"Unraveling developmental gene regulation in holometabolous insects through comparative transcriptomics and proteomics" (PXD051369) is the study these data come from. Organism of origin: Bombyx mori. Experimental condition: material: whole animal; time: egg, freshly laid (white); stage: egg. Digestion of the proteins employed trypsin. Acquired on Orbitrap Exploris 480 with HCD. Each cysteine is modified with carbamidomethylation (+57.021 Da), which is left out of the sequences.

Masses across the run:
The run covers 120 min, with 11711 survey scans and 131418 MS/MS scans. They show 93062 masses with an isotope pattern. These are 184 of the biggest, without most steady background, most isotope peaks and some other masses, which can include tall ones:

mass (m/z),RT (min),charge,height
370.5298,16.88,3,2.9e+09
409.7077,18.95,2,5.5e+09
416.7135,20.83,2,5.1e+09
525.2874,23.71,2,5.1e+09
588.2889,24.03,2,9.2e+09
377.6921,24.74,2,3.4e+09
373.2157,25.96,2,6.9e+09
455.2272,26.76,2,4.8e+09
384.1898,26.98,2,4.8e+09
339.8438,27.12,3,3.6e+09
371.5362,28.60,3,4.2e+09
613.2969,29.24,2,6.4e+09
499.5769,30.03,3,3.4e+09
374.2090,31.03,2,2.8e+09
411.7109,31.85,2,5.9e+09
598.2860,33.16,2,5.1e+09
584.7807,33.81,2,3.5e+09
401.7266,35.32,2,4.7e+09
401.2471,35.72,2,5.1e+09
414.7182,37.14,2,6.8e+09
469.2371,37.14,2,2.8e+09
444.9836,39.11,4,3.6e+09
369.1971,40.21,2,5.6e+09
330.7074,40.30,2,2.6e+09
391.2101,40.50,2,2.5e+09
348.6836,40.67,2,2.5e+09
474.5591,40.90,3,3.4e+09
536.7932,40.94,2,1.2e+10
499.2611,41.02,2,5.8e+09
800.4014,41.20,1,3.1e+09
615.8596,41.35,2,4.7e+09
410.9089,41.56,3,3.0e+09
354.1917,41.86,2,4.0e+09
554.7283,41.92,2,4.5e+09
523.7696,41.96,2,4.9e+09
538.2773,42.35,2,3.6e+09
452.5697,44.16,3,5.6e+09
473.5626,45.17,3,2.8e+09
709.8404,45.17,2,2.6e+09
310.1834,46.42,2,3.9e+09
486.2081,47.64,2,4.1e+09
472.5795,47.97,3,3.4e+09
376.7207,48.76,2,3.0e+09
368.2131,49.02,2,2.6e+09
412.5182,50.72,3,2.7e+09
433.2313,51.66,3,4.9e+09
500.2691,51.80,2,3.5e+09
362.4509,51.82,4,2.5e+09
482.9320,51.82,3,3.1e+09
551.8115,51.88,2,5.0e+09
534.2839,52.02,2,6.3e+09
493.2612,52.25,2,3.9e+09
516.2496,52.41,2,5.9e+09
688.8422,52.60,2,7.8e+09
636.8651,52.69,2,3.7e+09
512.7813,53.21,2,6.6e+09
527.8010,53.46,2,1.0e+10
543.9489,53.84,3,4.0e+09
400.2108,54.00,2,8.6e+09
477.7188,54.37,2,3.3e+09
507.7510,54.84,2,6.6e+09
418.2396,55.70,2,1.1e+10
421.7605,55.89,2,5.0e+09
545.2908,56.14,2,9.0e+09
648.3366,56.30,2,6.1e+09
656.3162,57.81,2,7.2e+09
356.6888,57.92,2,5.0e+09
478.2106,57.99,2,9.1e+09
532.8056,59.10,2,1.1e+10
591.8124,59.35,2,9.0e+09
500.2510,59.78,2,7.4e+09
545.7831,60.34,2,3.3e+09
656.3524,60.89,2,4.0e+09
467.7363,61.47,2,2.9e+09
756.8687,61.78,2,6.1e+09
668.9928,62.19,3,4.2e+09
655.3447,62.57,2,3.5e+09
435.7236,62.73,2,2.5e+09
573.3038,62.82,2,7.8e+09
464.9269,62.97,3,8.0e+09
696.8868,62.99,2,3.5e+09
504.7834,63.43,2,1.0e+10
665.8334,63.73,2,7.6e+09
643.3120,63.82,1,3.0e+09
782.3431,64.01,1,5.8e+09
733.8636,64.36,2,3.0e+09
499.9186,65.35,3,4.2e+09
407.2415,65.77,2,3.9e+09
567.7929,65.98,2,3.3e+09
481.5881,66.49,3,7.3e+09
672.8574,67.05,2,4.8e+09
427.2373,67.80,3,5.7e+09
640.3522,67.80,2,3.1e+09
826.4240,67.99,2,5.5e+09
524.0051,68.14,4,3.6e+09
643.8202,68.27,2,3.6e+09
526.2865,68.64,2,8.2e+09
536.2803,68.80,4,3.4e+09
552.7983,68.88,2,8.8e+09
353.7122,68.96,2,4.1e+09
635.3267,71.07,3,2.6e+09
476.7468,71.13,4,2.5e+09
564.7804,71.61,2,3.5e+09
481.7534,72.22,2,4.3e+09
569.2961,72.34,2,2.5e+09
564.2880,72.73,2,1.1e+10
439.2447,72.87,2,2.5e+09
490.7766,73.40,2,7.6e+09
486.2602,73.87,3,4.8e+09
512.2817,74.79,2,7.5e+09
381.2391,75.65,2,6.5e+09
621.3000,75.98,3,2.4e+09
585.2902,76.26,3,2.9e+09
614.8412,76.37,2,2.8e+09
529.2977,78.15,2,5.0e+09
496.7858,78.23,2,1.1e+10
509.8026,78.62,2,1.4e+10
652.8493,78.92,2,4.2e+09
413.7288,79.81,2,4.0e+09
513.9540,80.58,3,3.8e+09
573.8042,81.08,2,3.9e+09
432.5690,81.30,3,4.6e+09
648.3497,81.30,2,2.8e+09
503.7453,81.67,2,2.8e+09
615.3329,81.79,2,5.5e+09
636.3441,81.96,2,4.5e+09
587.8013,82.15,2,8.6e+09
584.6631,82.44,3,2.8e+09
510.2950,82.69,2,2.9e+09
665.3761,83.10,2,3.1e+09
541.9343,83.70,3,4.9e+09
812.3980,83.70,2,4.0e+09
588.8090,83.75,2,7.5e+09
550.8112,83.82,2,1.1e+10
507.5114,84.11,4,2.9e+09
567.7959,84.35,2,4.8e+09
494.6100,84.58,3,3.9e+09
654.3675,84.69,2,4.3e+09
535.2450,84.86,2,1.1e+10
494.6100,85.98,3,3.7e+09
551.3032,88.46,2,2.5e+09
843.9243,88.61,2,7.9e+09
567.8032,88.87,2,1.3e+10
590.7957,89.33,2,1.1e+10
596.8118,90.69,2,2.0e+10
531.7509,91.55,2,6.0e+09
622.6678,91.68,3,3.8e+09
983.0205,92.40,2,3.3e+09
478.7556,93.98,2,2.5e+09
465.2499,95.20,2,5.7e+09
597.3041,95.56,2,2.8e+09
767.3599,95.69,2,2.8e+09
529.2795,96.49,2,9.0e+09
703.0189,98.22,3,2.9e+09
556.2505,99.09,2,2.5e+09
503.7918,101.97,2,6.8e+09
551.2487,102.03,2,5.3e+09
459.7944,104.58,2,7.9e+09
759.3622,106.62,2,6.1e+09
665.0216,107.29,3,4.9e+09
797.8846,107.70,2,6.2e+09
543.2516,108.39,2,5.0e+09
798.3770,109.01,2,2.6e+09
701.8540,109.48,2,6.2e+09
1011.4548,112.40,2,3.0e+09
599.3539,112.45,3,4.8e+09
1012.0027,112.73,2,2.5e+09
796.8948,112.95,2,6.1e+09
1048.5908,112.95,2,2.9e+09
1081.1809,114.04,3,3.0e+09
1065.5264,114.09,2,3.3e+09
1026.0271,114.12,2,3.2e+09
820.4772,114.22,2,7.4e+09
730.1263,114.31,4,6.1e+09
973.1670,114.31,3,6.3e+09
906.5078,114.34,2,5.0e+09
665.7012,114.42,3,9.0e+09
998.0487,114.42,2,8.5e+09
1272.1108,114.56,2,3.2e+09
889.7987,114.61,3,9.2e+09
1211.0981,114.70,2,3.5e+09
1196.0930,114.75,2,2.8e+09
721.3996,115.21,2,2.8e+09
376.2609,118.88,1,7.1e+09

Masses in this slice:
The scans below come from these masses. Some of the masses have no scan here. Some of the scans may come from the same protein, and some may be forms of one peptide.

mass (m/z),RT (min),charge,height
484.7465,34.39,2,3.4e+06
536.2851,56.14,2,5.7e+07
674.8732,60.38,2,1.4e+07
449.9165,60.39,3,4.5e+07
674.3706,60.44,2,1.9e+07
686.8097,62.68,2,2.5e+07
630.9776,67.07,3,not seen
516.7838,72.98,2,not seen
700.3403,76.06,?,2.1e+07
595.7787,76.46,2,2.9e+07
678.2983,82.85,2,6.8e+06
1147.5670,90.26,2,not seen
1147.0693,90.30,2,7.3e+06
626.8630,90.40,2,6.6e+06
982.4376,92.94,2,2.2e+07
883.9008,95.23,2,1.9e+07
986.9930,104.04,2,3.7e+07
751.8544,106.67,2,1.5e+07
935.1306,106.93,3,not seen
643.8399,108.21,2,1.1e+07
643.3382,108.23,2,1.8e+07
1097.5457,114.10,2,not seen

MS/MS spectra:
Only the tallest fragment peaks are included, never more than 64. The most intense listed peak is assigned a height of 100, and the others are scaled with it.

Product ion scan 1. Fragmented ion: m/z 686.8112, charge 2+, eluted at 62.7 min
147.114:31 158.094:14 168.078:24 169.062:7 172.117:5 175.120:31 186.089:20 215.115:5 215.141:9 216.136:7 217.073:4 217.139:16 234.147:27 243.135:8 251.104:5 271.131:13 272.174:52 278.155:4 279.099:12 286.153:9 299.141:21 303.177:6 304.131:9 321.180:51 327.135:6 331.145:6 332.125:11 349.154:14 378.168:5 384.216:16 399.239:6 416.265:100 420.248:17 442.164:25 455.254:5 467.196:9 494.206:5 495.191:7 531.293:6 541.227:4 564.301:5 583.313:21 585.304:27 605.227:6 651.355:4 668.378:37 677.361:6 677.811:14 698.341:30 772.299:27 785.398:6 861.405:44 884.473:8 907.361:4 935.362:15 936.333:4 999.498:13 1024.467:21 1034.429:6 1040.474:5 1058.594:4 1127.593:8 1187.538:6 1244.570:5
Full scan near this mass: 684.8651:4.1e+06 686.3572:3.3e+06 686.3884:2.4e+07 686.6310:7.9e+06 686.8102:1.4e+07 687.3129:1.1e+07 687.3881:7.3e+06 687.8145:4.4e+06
Peak labels: 147.11 = y1+, 234.15 = y2+, 321.18 = y3+, 420.25 = y4+, 583.31 = y5+, 698.34 = y6+, 861.41 = y7+, 1024.47 = y8+, 1187.54 = y9+, 186.09 = b2+, 349.15 = b3+, 216.14 = y2-H2O+, 168.08 = b2-H2O+, 169.06 = b2-NH3+, 331.15 = b3-H2O+, 332.13 = b3-NH3+, 494.21 = b4-H2O+, 495.19 = b4-NH3+, 772.30 = b6-H2O+, 935.36 = b7-H2O+, 1034.43 = b8-H2O+, 158.09 = a2+, 677.81 = prec-H2O++, 251.10 = internal YD-CO, 279.10 = internal YD, 299.14 = internal YY-CO, 327.14 = internal YY, 378.17 = internal DYV, 442.16 = internal YYD, 605.23 = internal YYYD
Peptide call: QGYYYDYVSSK - 0.99
Protein: Zonadhesin-like (A0A8R2R4Q9)

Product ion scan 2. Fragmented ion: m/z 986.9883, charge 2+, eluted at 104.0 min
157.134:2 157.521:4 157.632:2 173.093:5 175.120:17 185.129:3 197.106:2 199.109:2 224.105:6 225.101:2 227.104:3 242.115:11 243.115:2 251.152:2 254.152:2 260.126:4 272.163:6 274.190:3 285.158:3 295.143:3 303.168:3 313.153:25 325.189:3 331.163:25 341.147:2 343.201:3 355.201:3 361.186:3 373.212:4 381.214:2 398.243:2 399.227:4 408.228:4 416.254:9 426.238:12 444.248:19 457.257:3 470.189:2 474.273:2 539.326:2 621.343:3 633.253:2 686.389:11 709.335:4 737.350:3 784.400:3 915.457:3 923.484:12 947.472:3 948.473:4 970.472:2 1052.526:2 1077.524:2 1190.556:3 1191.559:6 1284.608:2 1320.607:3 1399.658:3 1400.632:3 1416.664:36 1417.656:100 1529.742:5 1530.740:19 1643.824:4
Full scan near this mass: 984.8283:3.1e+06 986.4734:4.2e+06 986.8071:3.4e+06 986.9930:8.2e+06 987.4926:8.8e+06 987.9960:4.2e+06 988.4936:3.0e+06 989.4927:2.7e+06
Peak labels: 175.12 = y1+, 361.19 = y3+, 474.27 = y4+, 621.34 = y5+, 784.40 = y6+, 947.47 = y7+, 1190.56 = y9+, 1416.66 = y11+, 1529.74 = y12+, 173.09 = b2+, 260.13 = b3+, 331.16 = b4+, 444.25 = b5+, 242.12 = b3-H2O+, 313.15 = b4-H2O+, 426.24 = b5-H2O+, 539.33 = b6-H2O+, 303.17 = a4+, 416.25 = a5+, 254.15 = internal SAI-H2O, 272.16 = internal SAI, 341.15 = internal PEN, 373.21 = internal TSAI, 470.19 = internal PENE, 633.25 = internal PENEY, 948.47 = y7+ isotope
Peptide call: ATSAIIPENEYYFIADR - 0.99
Protein: Zonadhesin-like (A0A8R2R4Q9)

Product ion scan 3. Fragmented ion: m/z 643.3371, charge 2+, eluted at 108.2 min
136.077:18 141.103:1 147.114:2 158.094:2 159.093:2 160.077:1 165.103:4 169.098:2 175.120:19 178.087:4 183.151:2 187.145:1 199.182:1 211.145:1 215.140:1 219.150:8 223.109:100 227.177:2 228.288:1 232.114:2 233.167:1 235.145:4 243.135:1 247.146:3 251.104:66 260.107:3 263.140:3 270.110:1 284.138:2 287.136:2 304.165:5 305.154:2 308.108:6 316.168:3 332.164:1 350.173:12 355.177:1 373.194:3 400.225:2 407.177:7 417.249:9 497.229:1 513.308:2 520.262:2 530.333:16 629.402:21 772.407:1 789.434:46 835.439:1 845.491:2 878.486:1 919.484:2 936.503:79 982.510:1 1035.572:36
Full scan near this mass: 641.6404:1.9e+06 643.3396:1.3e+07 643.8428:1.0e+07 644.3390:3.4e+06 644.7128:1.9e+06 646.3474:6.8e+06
Peak labels: 175.12 = y1+, 304.17 = y2+, 417.25 = y3+, 530.33 = y4+, 629.40 = y5+, 789.43 = y6+, 936.50 = y7+, 1035.57 = y8+, 251.10 = b2+, 350.17 = b3+, 982.51 = b8+, 158.09 = y1-NH3+, 287.14 = y2-NH3+, 400.23 = y3-NH3+, 513.31 = y4-NH3+, 772.41 = y6-NH3+, 919.48 = y7-NH3+, 332.16 = b3-H2O+, 223.11 = a2+, 199.18 = internal LL-CO, 215.14 = internal LE-CO, 219.15 = internal VF-CO, 227.18 = internal LL, 232.11 = internal CV-CO, 235.15 = internal YV-CO, 243.14 = internal LE, 247.15 = internal VF, 260.11 = internal CV, 263.14 = internal YV, 308.11 = internal FC, 373.19 = internal CVL, 407.18 = internal VFC, 520.26 = internal FCVL, 136.08 = imm Y
Peptide call: SYVFCVLLER - 0.99
Protein: Zonadhesin-like (A0A8R2R4Q9)

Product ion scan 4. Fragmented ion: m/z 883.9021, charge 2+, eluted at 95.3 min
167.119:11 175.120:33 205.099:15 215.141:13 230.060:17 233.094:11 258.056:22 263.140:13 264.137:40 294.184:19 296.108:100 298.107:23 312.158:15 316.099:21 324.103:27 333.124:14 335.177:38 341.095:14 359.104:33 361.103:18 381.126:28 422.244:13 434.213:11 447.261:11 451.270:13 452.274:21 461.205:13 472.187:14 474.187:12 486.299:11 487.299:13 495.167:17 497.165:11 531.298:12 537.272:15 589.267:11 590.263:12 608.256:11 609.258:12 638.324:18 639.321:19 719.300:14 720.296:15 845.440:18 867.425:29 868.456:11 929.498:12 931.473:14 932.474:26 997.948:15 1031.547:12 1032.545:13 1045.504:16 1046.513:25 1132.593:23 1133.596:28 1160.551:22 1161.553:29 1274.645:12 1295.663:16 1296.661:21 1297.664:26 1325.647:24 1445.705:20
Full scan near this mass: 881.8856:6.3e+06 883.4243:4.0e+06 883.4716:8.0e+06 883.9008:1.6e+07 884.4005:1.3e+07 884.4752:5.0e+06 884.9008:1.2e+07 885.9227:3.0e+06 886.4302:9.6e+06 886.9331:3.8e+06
Peak labels: 294.18 = y2+, 422.24 = y3+, 537.27 = y4+, 638.32 = y5+, 1045.50 = y8+, 324.10 = b2+, 381.13 = b3+, 495.17 = b4+, 608.26 = b5+, 296.11 = a2+, 461.21 = internal PFTD, 589.27 = internal PFTDQ
Peptide call: CYGNINYPFTDQFK - 0.99
Protein: Zonadhesin-like (A0A8R2R4Q9)

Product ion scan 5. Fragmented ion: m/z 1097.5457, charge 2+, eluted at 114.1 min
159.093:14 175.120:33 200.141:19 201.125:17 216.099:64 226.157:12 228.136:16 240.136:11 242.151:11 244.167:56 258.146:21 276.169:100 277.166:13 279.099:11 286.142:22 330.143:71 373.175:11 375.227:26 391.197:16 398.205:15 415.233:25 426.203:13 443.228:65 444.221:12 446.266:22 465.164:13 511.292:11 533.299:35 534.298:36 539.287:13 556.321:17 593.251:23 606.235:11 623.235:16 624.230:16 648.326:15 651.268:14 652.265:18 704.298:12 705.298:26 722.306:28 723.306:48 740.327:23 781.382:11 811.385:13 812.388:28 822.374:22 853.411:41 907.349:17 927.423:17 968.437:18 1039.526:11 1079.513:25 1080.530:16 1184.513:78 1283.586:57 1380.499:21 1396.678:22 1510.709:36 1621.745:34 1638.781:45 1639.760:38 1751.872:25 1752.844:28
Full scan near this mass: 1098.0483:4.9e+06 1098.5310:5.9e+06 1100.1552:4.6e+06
Peak labels: 175.12 = y1+, 276.17 = y2+, 391.20 = y3+, 593.25 = y5+, 740.33 = y6+, 853.41 = y7+, 968.44 = y8+, 1184.51 = y10+, 1283.59 = y11+, 1396.68 = y12+, 1510.71 = y13+, 1638.78 = y14+, 1751.87 = y15+, 216.10 = b2+, 330.14 = b3+, 443.23 = b4+, 723.31 = y6-NH3+, 1621.75 = y14-NH3+, 426.20 = b4-NH3+, 539.29 = b5-NH3+, 781.38 = b7-NH3+, 415.23 = a4+, 200.14 = internal NL-CO, 228.14 = internal NL, 242.15 = internal IQ, 465.16 = internal FSDD
Peptide call: TNNLIQNLVSEDLFSDDTR - 0.99
Protein: Zonadhesin-like (A0A8R2R4Q9)

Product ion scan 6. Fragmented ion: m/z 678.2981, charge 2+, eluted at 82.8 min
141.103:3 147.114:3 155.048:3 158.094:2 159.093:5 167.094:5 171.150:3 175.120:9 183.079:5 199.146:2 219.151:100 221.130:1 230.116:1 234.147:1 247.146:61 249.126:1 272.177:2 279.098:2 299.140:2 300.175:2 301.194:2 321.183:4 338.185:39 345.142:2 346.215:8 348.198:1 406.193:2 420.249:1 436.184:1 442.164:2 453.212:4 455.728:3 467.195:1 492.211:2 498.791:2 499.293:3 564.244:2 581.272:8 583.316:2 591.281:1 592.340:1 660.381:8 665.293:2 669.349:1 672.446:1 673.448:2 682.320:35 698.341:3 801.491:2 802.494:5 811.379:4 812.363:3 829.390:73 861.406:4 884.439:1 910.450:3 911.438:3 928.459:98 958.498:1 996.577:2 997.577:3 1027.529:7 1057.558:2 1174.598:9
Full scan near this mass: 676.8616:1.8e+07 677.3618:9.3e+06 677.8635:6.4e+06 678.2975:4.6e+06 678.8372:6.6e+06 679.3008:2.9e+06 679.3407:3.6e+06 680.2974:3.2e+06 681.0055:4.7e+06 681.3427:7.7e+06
Compared with scan 1, this peptide measures about 17.03 Da lighter. Shared peaks include scan 1's y1+, y2+, y3+, y4+, y5+, y6+ and y7+.
Peak labels: 147.11 = y1+, 234.15 = y2+, 321.18 = y3+, 420.25 = y4+, 583.32 = y5+, 698.34 = y6+, 861.41 = y7+
Peptide call: [-17.0265]-QGYYYDYVSSK - 0.90
Protein: Zonadhesin-like (A0A8R2R4Q9)

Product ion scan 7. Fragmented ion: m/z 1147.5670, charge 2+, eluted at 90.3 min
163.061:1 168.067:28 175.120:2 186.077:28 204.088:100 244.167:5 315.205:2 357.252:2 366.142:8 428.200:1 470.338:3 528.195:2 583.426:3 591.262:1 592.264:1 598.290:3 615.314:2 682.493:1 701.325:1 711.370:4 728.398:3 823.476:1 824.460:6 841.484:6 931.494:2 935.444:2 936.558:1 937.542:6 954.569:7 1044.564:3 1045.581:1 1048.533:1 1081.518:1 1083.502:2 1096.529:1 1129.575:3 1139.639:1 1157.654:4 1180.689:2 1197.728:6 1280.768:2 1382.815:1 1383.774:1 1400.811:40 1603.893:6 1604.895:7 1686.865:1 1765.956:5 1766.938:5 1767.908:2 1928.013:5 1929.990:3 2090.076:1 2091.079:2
Peak labels: 244.17 = y2+, 357.25 = y3+, 470.34 = y4+, 583.43 = y5+, 682.49 = y6+, 615.31 = b7+, 728.40 = b8+, 841.48 = b9+, 954.57 = b10+, 598.29 = b7-NH3+, 711.37 = b8-NH3+, 823.48 = b9-H2O+, 824.46 = b9-NH3+, 936.56 = b10-H2O+, 937.54 = b10-NH3+, 168.07 = HexNAc-2H2O, 186.08 = HexNAc-H2O, 204.09 = HexNAc, 366.14 = HexHexNAc, 528.20 = Hex2HexNAc, 1197.73 = Y0+, 1400.81 = Y1+, 1603.89 = Y2+, 1765.96 = Y3+, 1928.01 = Y4+, 1604.90 = Y2+ isotope
Peptide call: GGN[+1095.3966]SSLVILLPK picked at isotope +1 - 0.90
Protein: Zonadhesin-like (A0A8R2R4Q9)

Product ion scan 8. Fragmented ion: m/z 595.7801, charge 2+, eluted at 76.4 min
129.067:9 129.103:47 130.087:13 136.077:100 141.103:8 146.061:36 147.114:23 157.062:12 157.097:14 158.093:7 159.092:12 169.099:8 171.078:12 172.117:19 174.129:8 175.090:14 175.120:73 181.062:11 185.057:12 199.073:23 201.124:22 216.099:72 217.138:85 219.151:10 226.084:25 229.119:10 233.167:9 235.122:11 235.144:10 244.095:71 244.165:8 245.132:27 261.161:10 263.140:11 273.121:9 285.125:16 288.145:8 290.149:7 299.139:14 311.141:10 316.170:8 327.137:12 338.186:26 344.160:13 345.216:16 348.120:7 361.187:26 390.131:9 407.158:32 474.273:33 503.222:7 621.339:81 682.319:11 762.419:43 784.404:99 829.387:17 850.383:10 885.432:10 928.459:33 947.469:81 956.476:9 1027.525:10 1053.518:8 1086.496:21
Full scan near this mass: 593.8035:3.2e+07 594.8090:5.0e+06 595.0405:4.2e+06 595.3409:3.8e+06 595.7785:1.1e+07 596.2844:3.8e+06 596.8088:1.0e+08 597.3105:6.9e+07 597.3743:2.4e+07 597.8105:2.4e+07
Against scan 2, this peptide measures about 782.42 Da lighter. The peaks in common include that scan's y1+, y3+, y4+, y5+, y6+ and y7+.
Peak labels: 175.12 = y1+, 290.15 = y2+, 361.19 = y3+, 474.27 = y4+, 621.34 = y5+, 784.40 = y6+, 947.47 = y7+, 244.10 = b2+, 407.16 = b3+, 158.09 = y1-NH3+, 273.12 = y2-NH3+, 344.16 = y3-NH3+, 226.08 = b2-H2O+, 390.13 = b3-NH3+, 216.10 = a2+, 233.17 = internal FI-CO, 261.16 = internal FI, 299.14 = internal YY-CO, 311.14 = internal YF, 327.14 = internal YY, 136.08 = imm Y
Peptide call: NEYYFIADR - 0.99
Protein: Zonadhesin-like (A0A8R2R4Q9)

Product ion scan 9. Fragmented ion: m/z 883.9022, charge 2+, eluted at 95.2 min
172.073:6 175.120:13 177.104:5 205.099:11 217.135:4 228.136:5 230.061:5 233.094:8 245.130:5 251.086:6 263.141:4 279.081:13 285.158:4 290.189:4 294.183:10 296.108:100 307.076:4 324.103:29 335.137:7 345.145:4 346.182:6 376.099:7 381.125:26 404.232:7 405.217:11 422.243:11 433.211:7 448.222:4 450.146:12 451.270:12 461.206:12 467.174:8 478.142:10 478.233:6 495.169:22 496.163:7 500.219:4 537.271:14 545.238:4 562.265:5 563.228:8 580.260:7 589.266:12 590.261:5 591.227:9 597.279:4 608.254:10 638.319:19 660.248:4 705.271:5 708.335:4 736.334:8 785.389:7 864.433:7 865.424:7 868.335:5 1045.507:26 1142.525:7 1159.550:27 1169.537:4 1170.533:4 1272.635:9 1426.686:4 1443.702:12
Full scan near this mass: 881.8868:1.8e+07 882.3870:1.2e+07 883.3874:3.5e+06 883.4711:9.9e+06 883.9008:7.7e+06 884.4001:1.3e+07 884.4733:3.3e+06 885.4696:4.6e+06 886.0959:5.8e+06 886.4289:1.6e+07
Same precursor as scan 4 and at about the same time. Shared peaks include scan 4's b3+, b4+, b5+, y2+, y3+, y4+, y5+ and y8+.
Peak labels: 294.18 = y2+, 422.24 = y3+, 537.27 = y4+, 638.32 = y5+, 785.39 = y6+, 1045.51 = y8+, 1159.55 = y9+, 1272.64 = y10+, 1443.70 = y12+, 324.10 = b2+, 381.13 = b3+, 495.17 = b4+, 608.25 = b5+, 404.23 = y3-H2O+, 405.22 = y3-NH3+, 864.43 = y7-H2O+, 433.21 = y7-NH3++, 1142.53 = y9-NH3+, 1426.69 = y12-NH3+, 478.14 = b4-NH3+, 591.23 = b5-NH3+, 705.27 = b6-NH3+, 868.34 = b7-NH3+, 296.11 = a2+, 467.17 = a4+, 580.26 = a5+, 172.07 = internal GN, 217.14 = internal PF-CO, 228.14 = internal NI, 245.13 = internal PF, 285.16 = internal GNI, 335.14 = internal YGN, 345.15 = internal TDQ, 448.22 = internal YGNI, 461.21 = internal PFTD, 589.27 = internal PFTDQ, 736.33 = internal PFTDQF
Peptide call: CYGNINYPFTDQFK - 0.99
Protein: Zonadhesin-like (A0A8R2R4Q9)

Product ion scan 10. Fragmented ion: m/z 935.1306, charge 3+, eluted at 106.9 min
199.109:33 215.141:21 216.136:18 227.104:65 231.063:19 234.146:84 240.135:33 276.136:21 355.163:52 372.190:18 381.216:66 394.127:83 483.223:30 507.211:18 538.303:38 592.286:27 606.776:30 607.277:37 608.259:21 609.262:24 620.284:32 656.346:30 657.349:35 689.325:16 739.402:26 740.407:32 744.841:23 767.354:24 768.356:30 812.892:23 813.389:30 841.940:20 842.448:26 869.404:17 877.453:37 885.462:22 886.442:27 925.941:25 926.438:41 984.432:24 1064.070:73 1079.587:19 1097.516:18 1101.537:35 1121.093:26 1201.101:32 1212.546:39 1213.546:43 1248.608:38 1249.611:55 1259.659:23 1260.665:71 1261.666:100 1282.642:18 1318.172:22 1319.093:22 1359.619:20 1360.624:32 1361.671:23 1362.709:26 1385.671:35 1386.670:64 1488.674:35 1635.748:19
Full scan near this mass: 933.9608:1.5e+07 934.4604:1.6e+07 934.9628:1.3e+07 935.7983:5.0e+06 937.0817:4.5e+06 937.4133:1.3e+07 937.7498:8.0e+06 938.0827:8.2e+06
Peak labels: 538.30 = y4+, 841.94 = y14++, 877.45 = y15++, 1064.07 = y18++, 1121.09 = y19++, 1201.10 = y20++, 1282.64 = y21++, 1318.17 = y22++, 240.14 = b3+, 1386.67 = b13+, 869.40 = b8-H2O+, 925.94 = b17-NH3++, 842.45 = y14++ isotope, 926.44 = b17-NH3++ isotope
Peptide call: APAYCNPLYAPAPRPDLWPDYTVR - 0.90
Protein: phosphatidylinositol-3,5-bisphosphate 3-phosphatase (A0A8R2R575)

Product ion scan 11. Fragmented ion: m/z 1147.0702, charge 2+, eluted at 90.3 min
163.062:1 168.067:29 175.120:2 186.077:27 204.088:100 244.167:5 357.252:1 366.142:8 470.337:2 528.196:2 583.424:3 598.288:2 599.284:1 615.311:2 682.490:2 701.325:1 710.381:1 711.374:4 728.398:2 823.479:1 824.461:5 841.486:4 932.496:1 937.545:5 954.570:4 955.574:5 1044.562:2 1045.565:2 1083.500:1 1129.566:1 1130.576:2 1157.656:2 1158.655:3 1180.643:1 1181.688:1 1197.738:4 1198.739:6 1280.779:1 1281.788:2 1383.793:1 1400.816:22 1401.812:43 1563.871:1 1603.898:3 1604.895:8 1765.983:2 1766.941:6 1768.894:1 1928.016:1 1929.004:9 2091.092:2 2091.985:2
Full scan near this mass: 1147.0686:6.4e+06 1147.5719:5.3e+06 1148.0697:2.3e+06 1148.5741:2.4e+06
Peak labels: 244.17 = y2+, 357.25 = y3+, 470.34 = y4+, 583.42 = y5+, 682.49 = y6+, 615.31 = b7+, 728.40 = b8+, 841.49 = b9+, 954.57 = b10+, 598.29 = b7-NH3+, 711.37 = b8-NH3+, 823.48 = b9-H2O+, 824.46 = b9-NH3+, 937.55 = b10-NH3+, 168.07 = HexNAc-2H2O, 186.08 = HexNAc-H2O, 204.09 = HexNAc, 366.14 = HexHexNAc, 528.20 = Hex2HexNAc, 1197.74 = Y0+, 1400.82 = Y1+, 1603.90 = Y2+, 955.57 = b10+ isotope, 1198.74 = Y0+ isotope
Peptide call: GGNSSLVILLPK carrying about 1095 Da of N-glycan of unsettled composition - 0.90
Protein: Zonadhesin-like (A0A8R2R4Q9)

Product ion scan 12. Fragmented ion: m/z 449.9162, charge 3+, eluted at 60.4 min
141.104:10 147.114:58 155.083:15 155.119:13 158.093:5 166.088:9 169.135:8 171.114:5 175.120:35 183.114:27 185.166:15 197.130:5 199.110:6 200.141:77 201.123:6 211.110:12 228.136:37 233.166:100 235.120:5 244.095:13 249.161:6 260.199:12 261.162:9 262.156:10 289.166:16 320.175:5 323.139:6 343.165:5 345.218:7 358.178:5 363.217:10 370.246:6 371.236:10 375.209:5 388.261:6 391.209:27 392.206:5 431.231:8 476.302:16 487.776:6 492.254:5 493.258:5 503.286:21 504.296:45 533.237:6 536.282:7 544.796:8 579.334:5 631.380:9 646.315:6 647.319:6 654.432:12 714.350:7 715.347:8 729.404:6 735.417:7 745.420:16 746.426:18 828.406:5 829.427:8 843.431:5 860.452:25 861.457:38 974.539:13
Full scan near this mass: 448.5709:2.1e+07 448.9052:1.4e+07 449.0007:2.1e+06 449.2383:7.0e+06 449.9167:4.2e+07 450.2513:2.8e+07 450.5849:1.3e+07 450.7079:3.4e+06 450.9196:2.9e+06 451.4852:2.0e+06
Peak labels: 147.11 = y1+, 260.20 = y2+, 388.26 = y3+, 503.29 = y4+, 631.38 = y5+, 745.42 = y6+, 860.45 = y7+, 261.16 = b2+, 375.21 = b3+, 370.25 = y3-H2O+, 843.43 = y7-NH3+, 358.18 = b3-NH3+, 233.17 = a2+, 343.17 = internal NLD
Peptide call: FINLDNKDQIK - 0.99
Protein: Zonadhesin-like (A0A8R2R4Q9)

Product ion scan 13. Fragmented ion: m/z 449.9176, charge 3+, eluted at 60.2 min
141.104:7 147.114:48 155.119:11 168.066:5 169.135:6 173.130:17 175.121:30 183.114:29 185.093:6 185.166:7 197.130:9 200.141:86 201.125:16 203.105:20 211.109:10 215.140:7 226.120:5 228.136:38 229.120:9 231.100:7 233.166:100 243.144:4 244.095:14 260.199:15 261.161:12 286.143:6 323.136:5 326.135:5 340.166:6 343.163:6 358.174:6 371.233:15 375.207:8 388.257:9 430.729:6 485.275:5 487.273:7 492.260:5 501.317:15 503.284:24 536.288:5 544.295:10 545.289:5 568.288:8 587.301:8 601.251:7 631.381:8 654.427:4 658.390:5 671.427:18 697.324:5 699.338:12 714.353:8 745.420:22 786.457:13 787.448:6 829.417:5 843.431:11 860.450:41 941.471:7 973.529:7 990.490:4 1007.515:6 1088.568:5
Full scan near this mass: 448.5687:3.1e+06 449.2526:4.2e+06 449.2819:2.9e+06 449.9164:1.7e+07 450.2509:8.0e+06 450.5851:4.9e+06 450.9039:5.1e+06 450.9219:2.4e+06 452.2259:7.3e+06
The same precursor as scan 12 and at about the same time. The peaks in common include scan 12's b3+, y1+, y2+, y3+, y4+, y5+, y6+ and y7+.
Peak labels: 147.11 = y1+, 260.20 = y2+, 388.26 = y3+, 503.28 = y4+, 631.38 = y5+, 745.42 = y6+, 860.45 = y7+, 430.73 = y7++, 973.53 = y8+, 487.27 = y8++, 544.30 = y9++, 261.16 = b2+, 375.21 = b3+, 371.23 = y3-NH3+, 485.28 = y4-H2O+, 243.14 = y4-H2O++, 843.43 = y7-NH3+, 358.17 = b3-NH3+, 233.17 = a2+, 200.14 = internal IN-CO, 201.13 = internal LD-CO, 228.14 = internal IN, 229.12 = internal LD, 244.10 = internal DQ, 343.16 = internal NLD
Peptide call: FINLDNKDQIK - 0.99
Protein: Zonadhesin-like (A0A8R2R4Q9)

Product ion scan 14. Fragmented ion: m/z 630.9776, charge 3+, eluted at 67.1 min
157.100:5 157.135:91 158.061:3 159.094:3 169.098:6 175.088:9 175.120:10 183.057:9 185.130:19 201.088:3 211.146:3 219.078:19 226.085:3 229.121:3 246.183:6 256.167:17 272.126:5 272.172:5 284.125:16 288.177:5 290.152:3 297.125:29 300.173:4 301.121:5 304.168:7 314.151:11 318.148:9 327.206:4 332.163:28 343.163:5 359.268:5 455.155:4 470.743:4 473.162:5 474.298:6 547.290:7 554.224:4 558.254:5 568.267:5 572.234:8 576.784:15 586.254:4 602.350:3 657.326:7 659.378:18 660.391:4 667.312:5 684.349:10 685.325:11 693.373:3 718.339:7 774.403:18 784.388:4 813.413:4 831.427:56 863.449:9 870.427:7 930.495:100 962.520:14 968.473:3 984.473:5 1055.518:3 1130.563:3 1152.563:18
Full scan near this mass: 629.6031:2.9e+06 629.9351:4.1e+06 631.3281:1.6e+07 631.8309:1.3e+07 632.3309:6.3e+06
Peak labels: 175.12 = y1+, 304.17 = y2+, 547.29 = y5+, 684.35 = y6+, 870.43 = y7+, 984.47 = y8+, 1055.52 = y9+, 1152.56 = y10+, 576.78 = y10++, 718.34 = y13++, 185.13 = b2+, 256.17 = b3+, 327.21 = b4+, 568.27 = y10-NH3++, 157.14 = a2+, 272.13 = internal AAE, 284.13 = internal PAD, 159.09 = imm W
Peptide call: ALAAEPADPANWHSGVER - 0.99
Protein: phosphatidylinositol-3,5-bisphosphate 3-phosphatase (A0A8R2R575)

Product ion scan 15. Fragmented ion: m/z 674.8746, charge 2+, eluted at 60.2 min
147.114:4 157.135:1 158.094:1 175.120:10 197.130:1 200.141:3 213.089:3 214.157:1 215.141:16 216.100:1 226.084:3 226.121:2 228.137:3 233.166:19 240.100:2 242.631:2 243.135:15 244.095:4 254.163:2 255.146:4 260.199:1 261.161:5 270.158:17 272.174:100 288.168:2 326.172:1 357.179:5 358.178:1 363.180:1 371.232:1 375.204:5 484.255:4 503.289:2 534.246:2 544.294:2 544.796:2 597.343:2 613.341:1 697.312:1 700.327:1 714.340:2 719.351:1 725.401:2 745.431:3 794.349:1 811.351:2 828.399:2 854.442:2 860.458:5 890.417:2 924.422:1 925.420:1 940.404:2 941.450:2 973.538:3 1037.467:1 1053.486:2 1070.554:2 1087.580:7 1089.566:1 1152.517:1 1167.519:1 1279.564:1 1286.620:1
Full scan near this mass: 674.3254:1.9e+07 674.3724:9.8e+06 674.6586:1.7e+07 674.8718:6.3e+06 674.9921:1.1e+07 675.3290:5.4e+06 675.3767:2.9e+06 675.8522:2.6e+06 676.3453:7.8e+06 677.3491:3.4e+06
Peak labels: 147.11 = y1+, 260.20 = y2+, 503.29 = y4+, 745.43 = y6+, 860.46 = y7+, 973.54 = y8+, 1087.58 = y9+, 544.29 = y9++, 261.16 = b2+, 375.20 = b3+, 371.23 = y3-NH3+, 1070.55 = y9-NH3+, 358.18 = b3-NH3+, 700.33 = b6-NH3+, 233.17 = a2+, 357.18 = internal DQI, 544.80 = y9++ isotope
Peptide call: FINLDNKDQIK picked at isotope +1 - 0.99
Protein: Zonadhesin-like (A0A8R2R4Q9)

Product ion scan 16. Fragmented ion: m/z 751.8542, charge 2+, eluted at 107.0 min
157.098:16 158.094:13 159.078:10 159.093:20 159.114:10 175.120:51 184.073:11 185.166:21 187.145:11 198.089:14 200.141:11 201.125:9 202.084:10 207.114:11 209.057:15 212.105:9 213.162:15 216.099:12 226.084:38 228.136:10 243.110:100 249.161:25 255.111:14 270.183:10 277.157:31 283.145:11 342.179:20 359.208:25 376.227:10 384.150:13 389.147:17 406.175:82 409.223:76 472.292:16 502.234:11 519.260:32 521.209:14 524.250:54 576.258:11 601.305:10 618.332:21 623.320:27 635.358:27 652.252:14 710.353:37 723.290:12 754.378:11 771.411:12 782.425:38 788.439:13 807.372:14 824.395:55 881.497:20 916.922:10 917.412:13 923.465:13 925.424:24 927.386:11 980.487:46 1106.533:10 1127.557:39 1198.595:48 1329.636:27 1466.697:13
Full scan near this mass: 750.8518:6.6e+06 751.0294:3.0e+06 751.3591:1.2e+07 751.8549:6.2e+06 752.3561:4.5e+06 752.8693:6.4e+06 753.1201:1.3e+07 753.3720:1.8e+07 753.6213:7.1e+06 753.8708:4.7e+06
Peak labels: nothing assigned
Peptide call: not identified

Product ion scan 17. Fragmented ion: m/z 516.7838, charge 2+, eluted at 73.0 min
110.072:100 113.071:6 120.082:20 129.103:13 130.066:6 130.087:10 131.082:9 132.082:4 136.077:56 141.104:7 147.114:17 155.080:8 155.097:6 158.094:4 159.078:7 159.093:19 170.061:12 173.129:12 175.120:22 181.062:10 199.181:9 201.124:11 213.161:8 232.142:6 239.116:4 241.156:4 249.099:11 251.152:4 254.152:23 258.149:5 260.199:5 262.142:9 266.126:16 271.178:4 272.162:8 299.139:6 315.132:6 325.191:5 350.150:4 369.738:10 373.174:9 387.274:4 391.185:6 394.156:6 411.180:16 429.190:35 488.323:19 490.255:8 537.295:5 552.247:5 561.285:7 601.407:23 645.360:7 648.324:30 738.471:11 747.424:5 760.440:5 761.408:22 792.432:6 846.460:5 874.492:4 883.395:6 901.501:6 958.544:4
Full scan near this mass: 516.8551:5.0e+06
Peak labels: 147.11 = y1+, 262.14 = y2+, 391.19 = y3+, 490.26 = y4+, 648.32 = y6+, 761.41 = y7+, 874.49 = y8+, 159.08 = b2+, 272.16 = b3+, 129.10 = y1-H2O+, 130.09 = y1-NH3+, 373.17 = y3-H2O+, 254.15 = b3-H2O+, 131.08 = a2+
Peptide call: ASLLSAVEDK - 0.99
Protein: Tumor susceptibility gene 101 protein (A0A8R1WI02)
Probable second peptide in the scan: HQYPVEEHTVATDDGYHLTVLR, charge 5, m/z 516.86; its peaks: 175.12 = y1+, 266.13 = b2+, 387.27 = y3+, 429.19 = b3+, 488.32 = y4+, 601.41 = y5+, 738.47 = y6+, 883.40 = b7+

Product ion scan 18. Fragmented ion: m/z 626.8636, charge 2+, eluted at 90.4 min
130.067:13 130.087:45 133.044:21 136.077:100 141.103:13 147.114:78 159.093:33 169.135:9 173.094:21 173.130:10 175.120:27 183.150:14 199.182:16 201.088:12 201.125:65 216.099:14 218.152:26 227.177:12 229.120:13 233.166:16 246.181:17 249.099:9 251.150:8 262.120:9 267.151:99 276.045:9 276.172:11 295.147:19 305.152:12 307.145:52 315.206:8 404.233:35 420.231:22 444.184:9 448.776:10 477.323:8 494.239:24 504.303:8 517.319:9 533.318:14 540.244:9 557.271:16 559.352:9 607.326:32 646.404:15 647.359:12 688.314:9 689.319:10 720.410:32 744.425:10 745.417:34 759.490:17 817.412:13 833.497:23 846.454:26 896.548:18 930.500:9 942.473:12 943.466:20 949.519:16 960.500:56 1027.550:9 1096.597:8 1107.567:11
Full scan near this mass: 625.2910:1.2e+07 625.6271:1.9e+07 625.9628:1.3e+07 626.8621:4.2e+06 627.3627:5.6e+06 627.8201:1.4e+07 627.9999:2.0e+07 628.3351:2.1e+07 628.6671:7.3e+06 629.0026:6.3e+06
Peak labels: 147.11 = y1+, 307.15 = y2+, 420.23 = y3+, 533.32 = y4+, 646.40 = y5+, 759.49 = y6+, 896.55 = y7+, 448.78 = y7++, 229.12 = b2+, 494.24 = b4+, 607.33 = b5+, 720.41 = b6+, 833.50 = b7+, 130.09 = y1-NH3+, 201.13 = a2+, 477.32 = internal HLII, 133.04 = imm C(cam)
Peptide call: DIQHLIILCK - 0.99
Protein: phosphatidylinositol-3,5-bisphosphate 3-phosphatase (A0A8R2R575)
Probable second peptide in the scan: FFNTNNLWAK, charge 2, m/z 627.82; its peaks: 218.15 = y2+, 295.15 = b2+, 404.23 = y3+, 517.32 = y4+, 846.45 = y7+, 960.50 = y8+, 1107.57 = y9+

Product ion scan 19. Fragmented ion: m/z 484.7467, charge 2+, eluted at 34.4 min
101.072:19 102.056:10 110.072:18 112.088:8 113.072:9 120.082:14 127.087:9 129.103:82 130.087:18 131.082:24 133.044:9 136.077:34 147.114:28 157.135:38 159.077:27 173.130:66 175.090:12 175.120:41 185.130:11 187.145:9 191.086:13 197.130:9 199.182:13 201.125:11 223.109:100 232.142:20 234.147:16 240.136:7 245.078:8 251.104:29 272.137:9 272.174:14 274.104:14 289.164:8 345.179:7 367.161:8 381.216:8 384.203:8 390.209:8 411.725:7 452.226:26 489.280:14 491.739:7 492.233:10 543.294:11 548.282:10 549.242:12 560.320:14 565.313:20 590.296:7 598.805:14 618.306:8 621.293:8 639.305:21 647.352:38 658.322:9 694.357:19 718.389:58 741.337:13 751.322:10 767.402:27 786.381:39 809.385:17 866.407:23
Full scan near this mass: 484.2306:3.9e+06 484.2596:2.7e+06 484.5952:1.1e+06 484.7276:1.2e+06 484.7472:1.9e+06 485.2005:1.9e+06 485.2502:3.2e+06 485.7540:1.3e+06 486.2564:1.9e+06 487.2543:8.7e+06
Peak labels: 175.12 = y1+, 289.16 = y2+, 390.21 = y3+, 489.28 = y4+, 560.32 = y5+, 647.35 = y6+, 718.39 = y7+, 251.10 = b2+, 272.14 = y2-NH3+, 543.29 = y5-NH3+, 223.11 = a2+, 112.09 = imm R-NH3, 136.08 = imm Y
Peptide call: SYASAVTNR - 0.99
Protein: phosphatidylinositol-3,5-bisphosphate 3-phosphatase (A0A8R2R575)

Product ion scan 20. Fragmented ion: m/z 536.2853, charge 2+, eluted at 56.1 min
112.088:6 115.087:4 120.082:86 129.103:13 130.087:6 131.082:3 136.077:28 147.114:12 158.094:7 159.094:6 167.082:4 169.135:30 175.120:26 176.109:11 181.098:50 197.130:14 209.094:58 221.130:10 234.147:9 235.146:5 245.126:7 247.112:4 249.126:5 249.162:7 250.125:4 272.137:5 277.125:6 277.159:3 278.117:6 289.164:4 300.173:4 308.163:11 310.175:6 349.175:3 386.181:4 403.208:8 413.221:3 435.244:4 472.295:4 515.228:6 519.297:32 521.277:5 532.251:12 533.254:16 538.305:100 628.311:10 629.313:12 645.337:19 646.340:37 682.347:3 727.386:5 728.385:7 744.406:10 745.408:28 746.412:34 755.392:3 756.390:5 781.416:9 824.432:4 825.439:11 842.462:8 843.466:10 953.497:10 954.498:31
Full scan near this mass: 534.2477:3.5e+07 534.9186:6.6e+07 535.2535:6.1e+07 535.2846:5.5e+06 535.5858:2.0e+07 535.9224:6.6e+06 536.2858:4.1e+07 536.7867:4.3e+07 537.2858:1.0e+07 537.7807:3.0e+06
Peak labels: nothing assigned
Peptide call: none found

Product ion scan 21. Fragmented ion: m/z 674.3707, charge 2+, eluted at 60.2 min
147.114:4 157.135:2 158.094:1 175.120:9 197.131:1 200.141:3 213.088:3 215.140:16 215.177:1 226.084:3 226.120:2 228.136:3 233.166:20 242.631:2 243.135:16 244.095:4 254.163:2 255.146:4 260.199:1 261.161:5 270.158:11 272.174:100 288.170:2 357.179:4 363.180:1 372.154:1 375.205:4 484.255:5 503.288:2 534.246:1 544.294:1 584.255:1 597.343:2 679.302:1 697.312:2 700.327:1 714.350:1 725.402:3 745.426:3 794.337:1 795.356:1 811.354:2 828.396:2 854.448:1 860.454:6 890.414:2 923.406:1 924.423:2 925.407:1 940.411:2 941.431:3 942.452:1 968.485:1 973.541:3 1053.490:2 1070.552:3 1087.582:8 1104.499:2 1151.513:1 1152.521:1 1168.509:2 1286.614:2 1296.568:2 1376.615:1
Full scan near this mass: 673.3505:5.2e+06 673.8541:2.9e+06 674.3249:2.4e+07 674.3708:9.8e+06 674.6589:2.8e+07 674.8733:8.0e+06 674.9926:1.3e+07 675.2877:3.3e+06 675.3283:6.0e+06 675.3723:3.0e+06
The same neutral mass as scan 12, in a different charge state and at about the same time. Shared peaks include scan 12's b2+, b3+, y1+, y2+, y4+, y6+ and y7+.
Peak labels: 147.11 = y1+, 260.20 = y2+, 503.29 = y4+, 745.43 = y6+, 860.45 = y7+, 973.54 = y8+, 1087.58 = y9+, 544.29 = y9++, 261.16 = b2+, 375.21 = b3+, 1070.55 = y9-NH3+, 233.17 = a2+, 357.18 = internal DQI
Peptide call: FINLDNKDQIK - 0.99
Protein: Zonadhesin-like (A0A8R2R4Q9)

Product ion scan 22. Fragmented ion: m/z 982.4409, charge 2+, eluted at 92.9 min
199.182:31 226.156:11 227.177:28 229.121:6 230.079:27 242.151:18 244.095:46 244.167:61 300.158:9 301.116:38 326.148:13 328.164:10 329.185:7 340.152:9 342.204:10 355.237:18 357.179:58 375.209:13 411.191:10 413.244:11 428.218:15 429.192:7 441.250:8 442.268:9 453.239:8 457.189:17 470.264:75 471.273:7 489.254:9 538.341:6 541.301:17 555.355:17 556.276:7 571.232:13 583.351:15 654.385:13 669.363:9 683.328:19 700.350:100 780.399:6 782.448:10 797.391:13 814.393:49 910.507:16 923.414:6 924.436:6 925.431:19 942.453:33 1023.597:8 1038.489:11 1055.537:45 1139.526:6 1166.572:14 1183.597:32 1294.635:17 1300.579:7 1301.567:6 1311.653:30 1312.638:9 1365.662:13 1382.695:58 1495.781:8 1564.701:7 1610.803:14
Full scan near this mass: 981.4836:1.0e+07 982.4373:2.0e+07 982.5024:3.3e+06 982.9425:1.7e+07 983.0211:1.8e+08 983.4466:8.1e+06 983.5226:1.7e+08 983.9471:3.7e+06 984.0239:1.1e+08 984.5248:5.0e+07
Peak labels: 1038.49 = y9+, 1300.58 = y11+, 1564.70 = y13+, 230.08 = b2+, 301.12 = b3+
Peptide call: NDAVTYFDSEGENIDFK - 0.90
Protein: Zonadhesin-like (A0A8R2R4Q9)
Probable second peptide in the scan: ILQDIAQQLQNPNNMPK, charge 2, m/z 983.02; its peaks: 227.18 = b2+, 244.17 = y2+, 355.24 = b3+, 375.21 = y3+, 470.26 = b4+, 489.25 = y4+, 583.35 = b5+, 654.39 = b6+, 700.35 = y6+, 782.45 = b7+, 814.39 = y7+, 910.51 = b8+, 942.45 = y8+, 1023.60 = b9+, 1055.54 = y9+, 1183.60 = y10+, 1311.65 = y11+, 1382.70 = y12+, 1495.78 = y13+, 1610.80 = y14+

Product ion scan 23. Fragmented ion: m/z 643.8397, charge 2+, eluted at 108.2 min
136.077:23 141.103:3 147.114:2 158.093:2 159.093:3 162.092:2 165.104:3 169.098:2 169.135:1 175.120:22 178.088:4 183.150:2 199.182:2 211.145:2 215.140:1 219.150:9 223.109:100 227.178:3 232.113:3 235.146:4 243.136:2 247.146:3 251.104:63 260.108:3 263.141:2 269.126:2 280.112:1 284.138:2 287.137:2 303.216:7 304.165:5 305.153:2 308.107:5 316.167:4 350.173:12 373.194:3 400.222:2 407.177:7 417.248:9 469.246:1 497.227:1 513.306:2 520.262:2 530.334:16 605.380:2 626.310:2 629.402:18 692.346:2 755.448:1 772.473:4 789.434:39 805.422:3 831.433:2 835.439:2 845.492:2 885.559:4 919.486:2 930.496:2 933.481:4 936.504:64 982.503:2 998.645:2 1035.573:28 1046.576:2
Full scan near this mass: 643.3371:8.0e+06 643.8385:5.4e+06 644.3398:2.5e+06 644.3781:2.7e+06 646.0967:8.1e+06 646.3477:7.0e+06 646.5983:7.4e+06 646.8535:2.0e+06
Peak labels: 175.12 = y1+, 304.17 = y2+, 417.25 = y3+, 530.33 = y4+, 629.40 = y5+, 789.43 = y6+, 936.50 = y7+, 1035.57 = y8+, 251.10 = b2+, 350.17 = b3+, 158.09 = y1-NH3+, 287.14 = y2-NH3+, 400.22 = y3-NH3+, 513.31 = y4-NH3+, 223.11 = a2+, 199.18 = internal LL-CO, 215.14 = internal LE-CO, 219.15 = internal VF-CO, 227.18 = internal LL, 232.11 = internal CV-CO, 235.15 = internal YV-CO, 243.14 = internal LE, 247.15 = internal VF, 260.11 = internal CV, 263.14 = internal YV, 280.11 = internal FC-CO, 308.11 = internal FC, 373.19 = internal CVL, 407.18 = internal VFC, 520.26 = internal FCVL, 136.08 = imm Y
Peptide call: SYVFCVLLER picked at isotope +1 - 0.99
Protein: Zonadhesin-like (A0A8R2R4Q9)

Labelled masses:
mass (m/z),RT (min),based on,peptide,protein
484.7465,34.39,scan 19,SYASAVTNR,"phosphatidylinositol-3,5-bisphosphate 3-phosphatase (A0A8R2R575)"
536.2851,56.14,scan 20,unassigned,-
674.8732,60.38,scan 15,FINLDNKDQIK picked at isotope +1,Zonadhesin-like (A0A8R2R4Q9)
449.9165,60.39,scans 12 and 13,FINLDNKDQIK,Zonadhesin-like (A0A8R2R4Q9)
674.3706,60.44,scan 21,FINLDNKDQIK,Zonadhesin-like (A0A8R2R4Q9)
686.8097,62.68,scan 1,QGYYYDYVSSK,Zonadhesin-like (A0A8R2R4Q9)
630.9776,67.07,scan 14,ALAAEPADPANWHSGVER,"phosphatidylinositol-3,5-bisphosphate 3-phosphatase (A0A8R2R575)"
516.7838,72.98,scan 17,ASLLSAVEDK,Tumor susceptibility gene 101 protein (A0A8R1WI02)
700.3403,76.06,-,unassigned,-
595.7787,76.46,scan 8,NEYYFIADR,Zonadhesin-like (A0A8R2R4Q9)
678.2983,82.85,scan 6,[-17.0265]-QGYYYDYVSSK,Zonadhesin-like (A0A8R2R4Q9)
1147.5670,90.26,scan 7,GGN[+1095.3966]SSLVILLPK picked at isotope +1,Zonadhesin-like (A0A8R2R4Q9)
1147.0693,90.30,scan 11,GGNSSLVILLPK plus an N-glycan near 1095 Da; its composition is open,Zonadhesin-like (A0A8R2R4Q9)
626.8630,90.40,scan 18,DIQHLIILCK,"phosphatidylinositol-3,5-bisphosphate 3-phosphatase (A0A8R2R575)"
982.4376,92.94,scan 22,NDAVTYFDSEGENIDFK,Zonadhesin-like (A0A8R2R4Q9)
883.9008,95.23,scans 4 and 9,CYGNINYPFTDQFK,Zonadhesin-like (A0A8R2R4Q9)
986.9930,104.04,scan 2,ATSAIIPENEYYFIADR,Zonadhesin-like (A0A8R2R4Q9)
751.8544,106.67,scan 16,unassigned,-
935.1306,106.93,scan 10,APAYCNPLYAPAPRPDLWPDYTVR,"phosphatidylinositol-3,5-bisphosphate 3-phosphatase (A0A8R2R575)"
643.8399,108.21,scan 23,SYVFCVLLER picked at isotope +1,Zonadhesin-like (A0A8R2R4Q9)
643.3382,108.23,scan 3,SYVFCVLLER,Zonadhesin-like (A0A8R2R4Q9)
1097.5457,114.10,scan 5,TNNLIQNLVSEDLFSDDTR,Zonadhesin-like (A0A8R2R4Q9)

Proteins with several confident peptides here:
- Scans 1, 2, 3, 4, 5, 6, 7, 8, 9, 11, 12, 13, 15, 21, 22 and 23: 9 peptides of Zonadhesin-like (A0A8R2R4Q9). These scans cover residues 3569-3579, 3655-3665, 3689-3719, 3736-3754, 3819-3830 and 3936-3962 of its 3973 residues.
- Scans 10, 14, 18 and 19: 4 peptides of phosphatidylinositol-3,5-bisphosphate 3-phosphatase (A0A8R2R575). These scans cover residues 147-156, 344-352, 389-406 and 564-587 of its 1041 residues.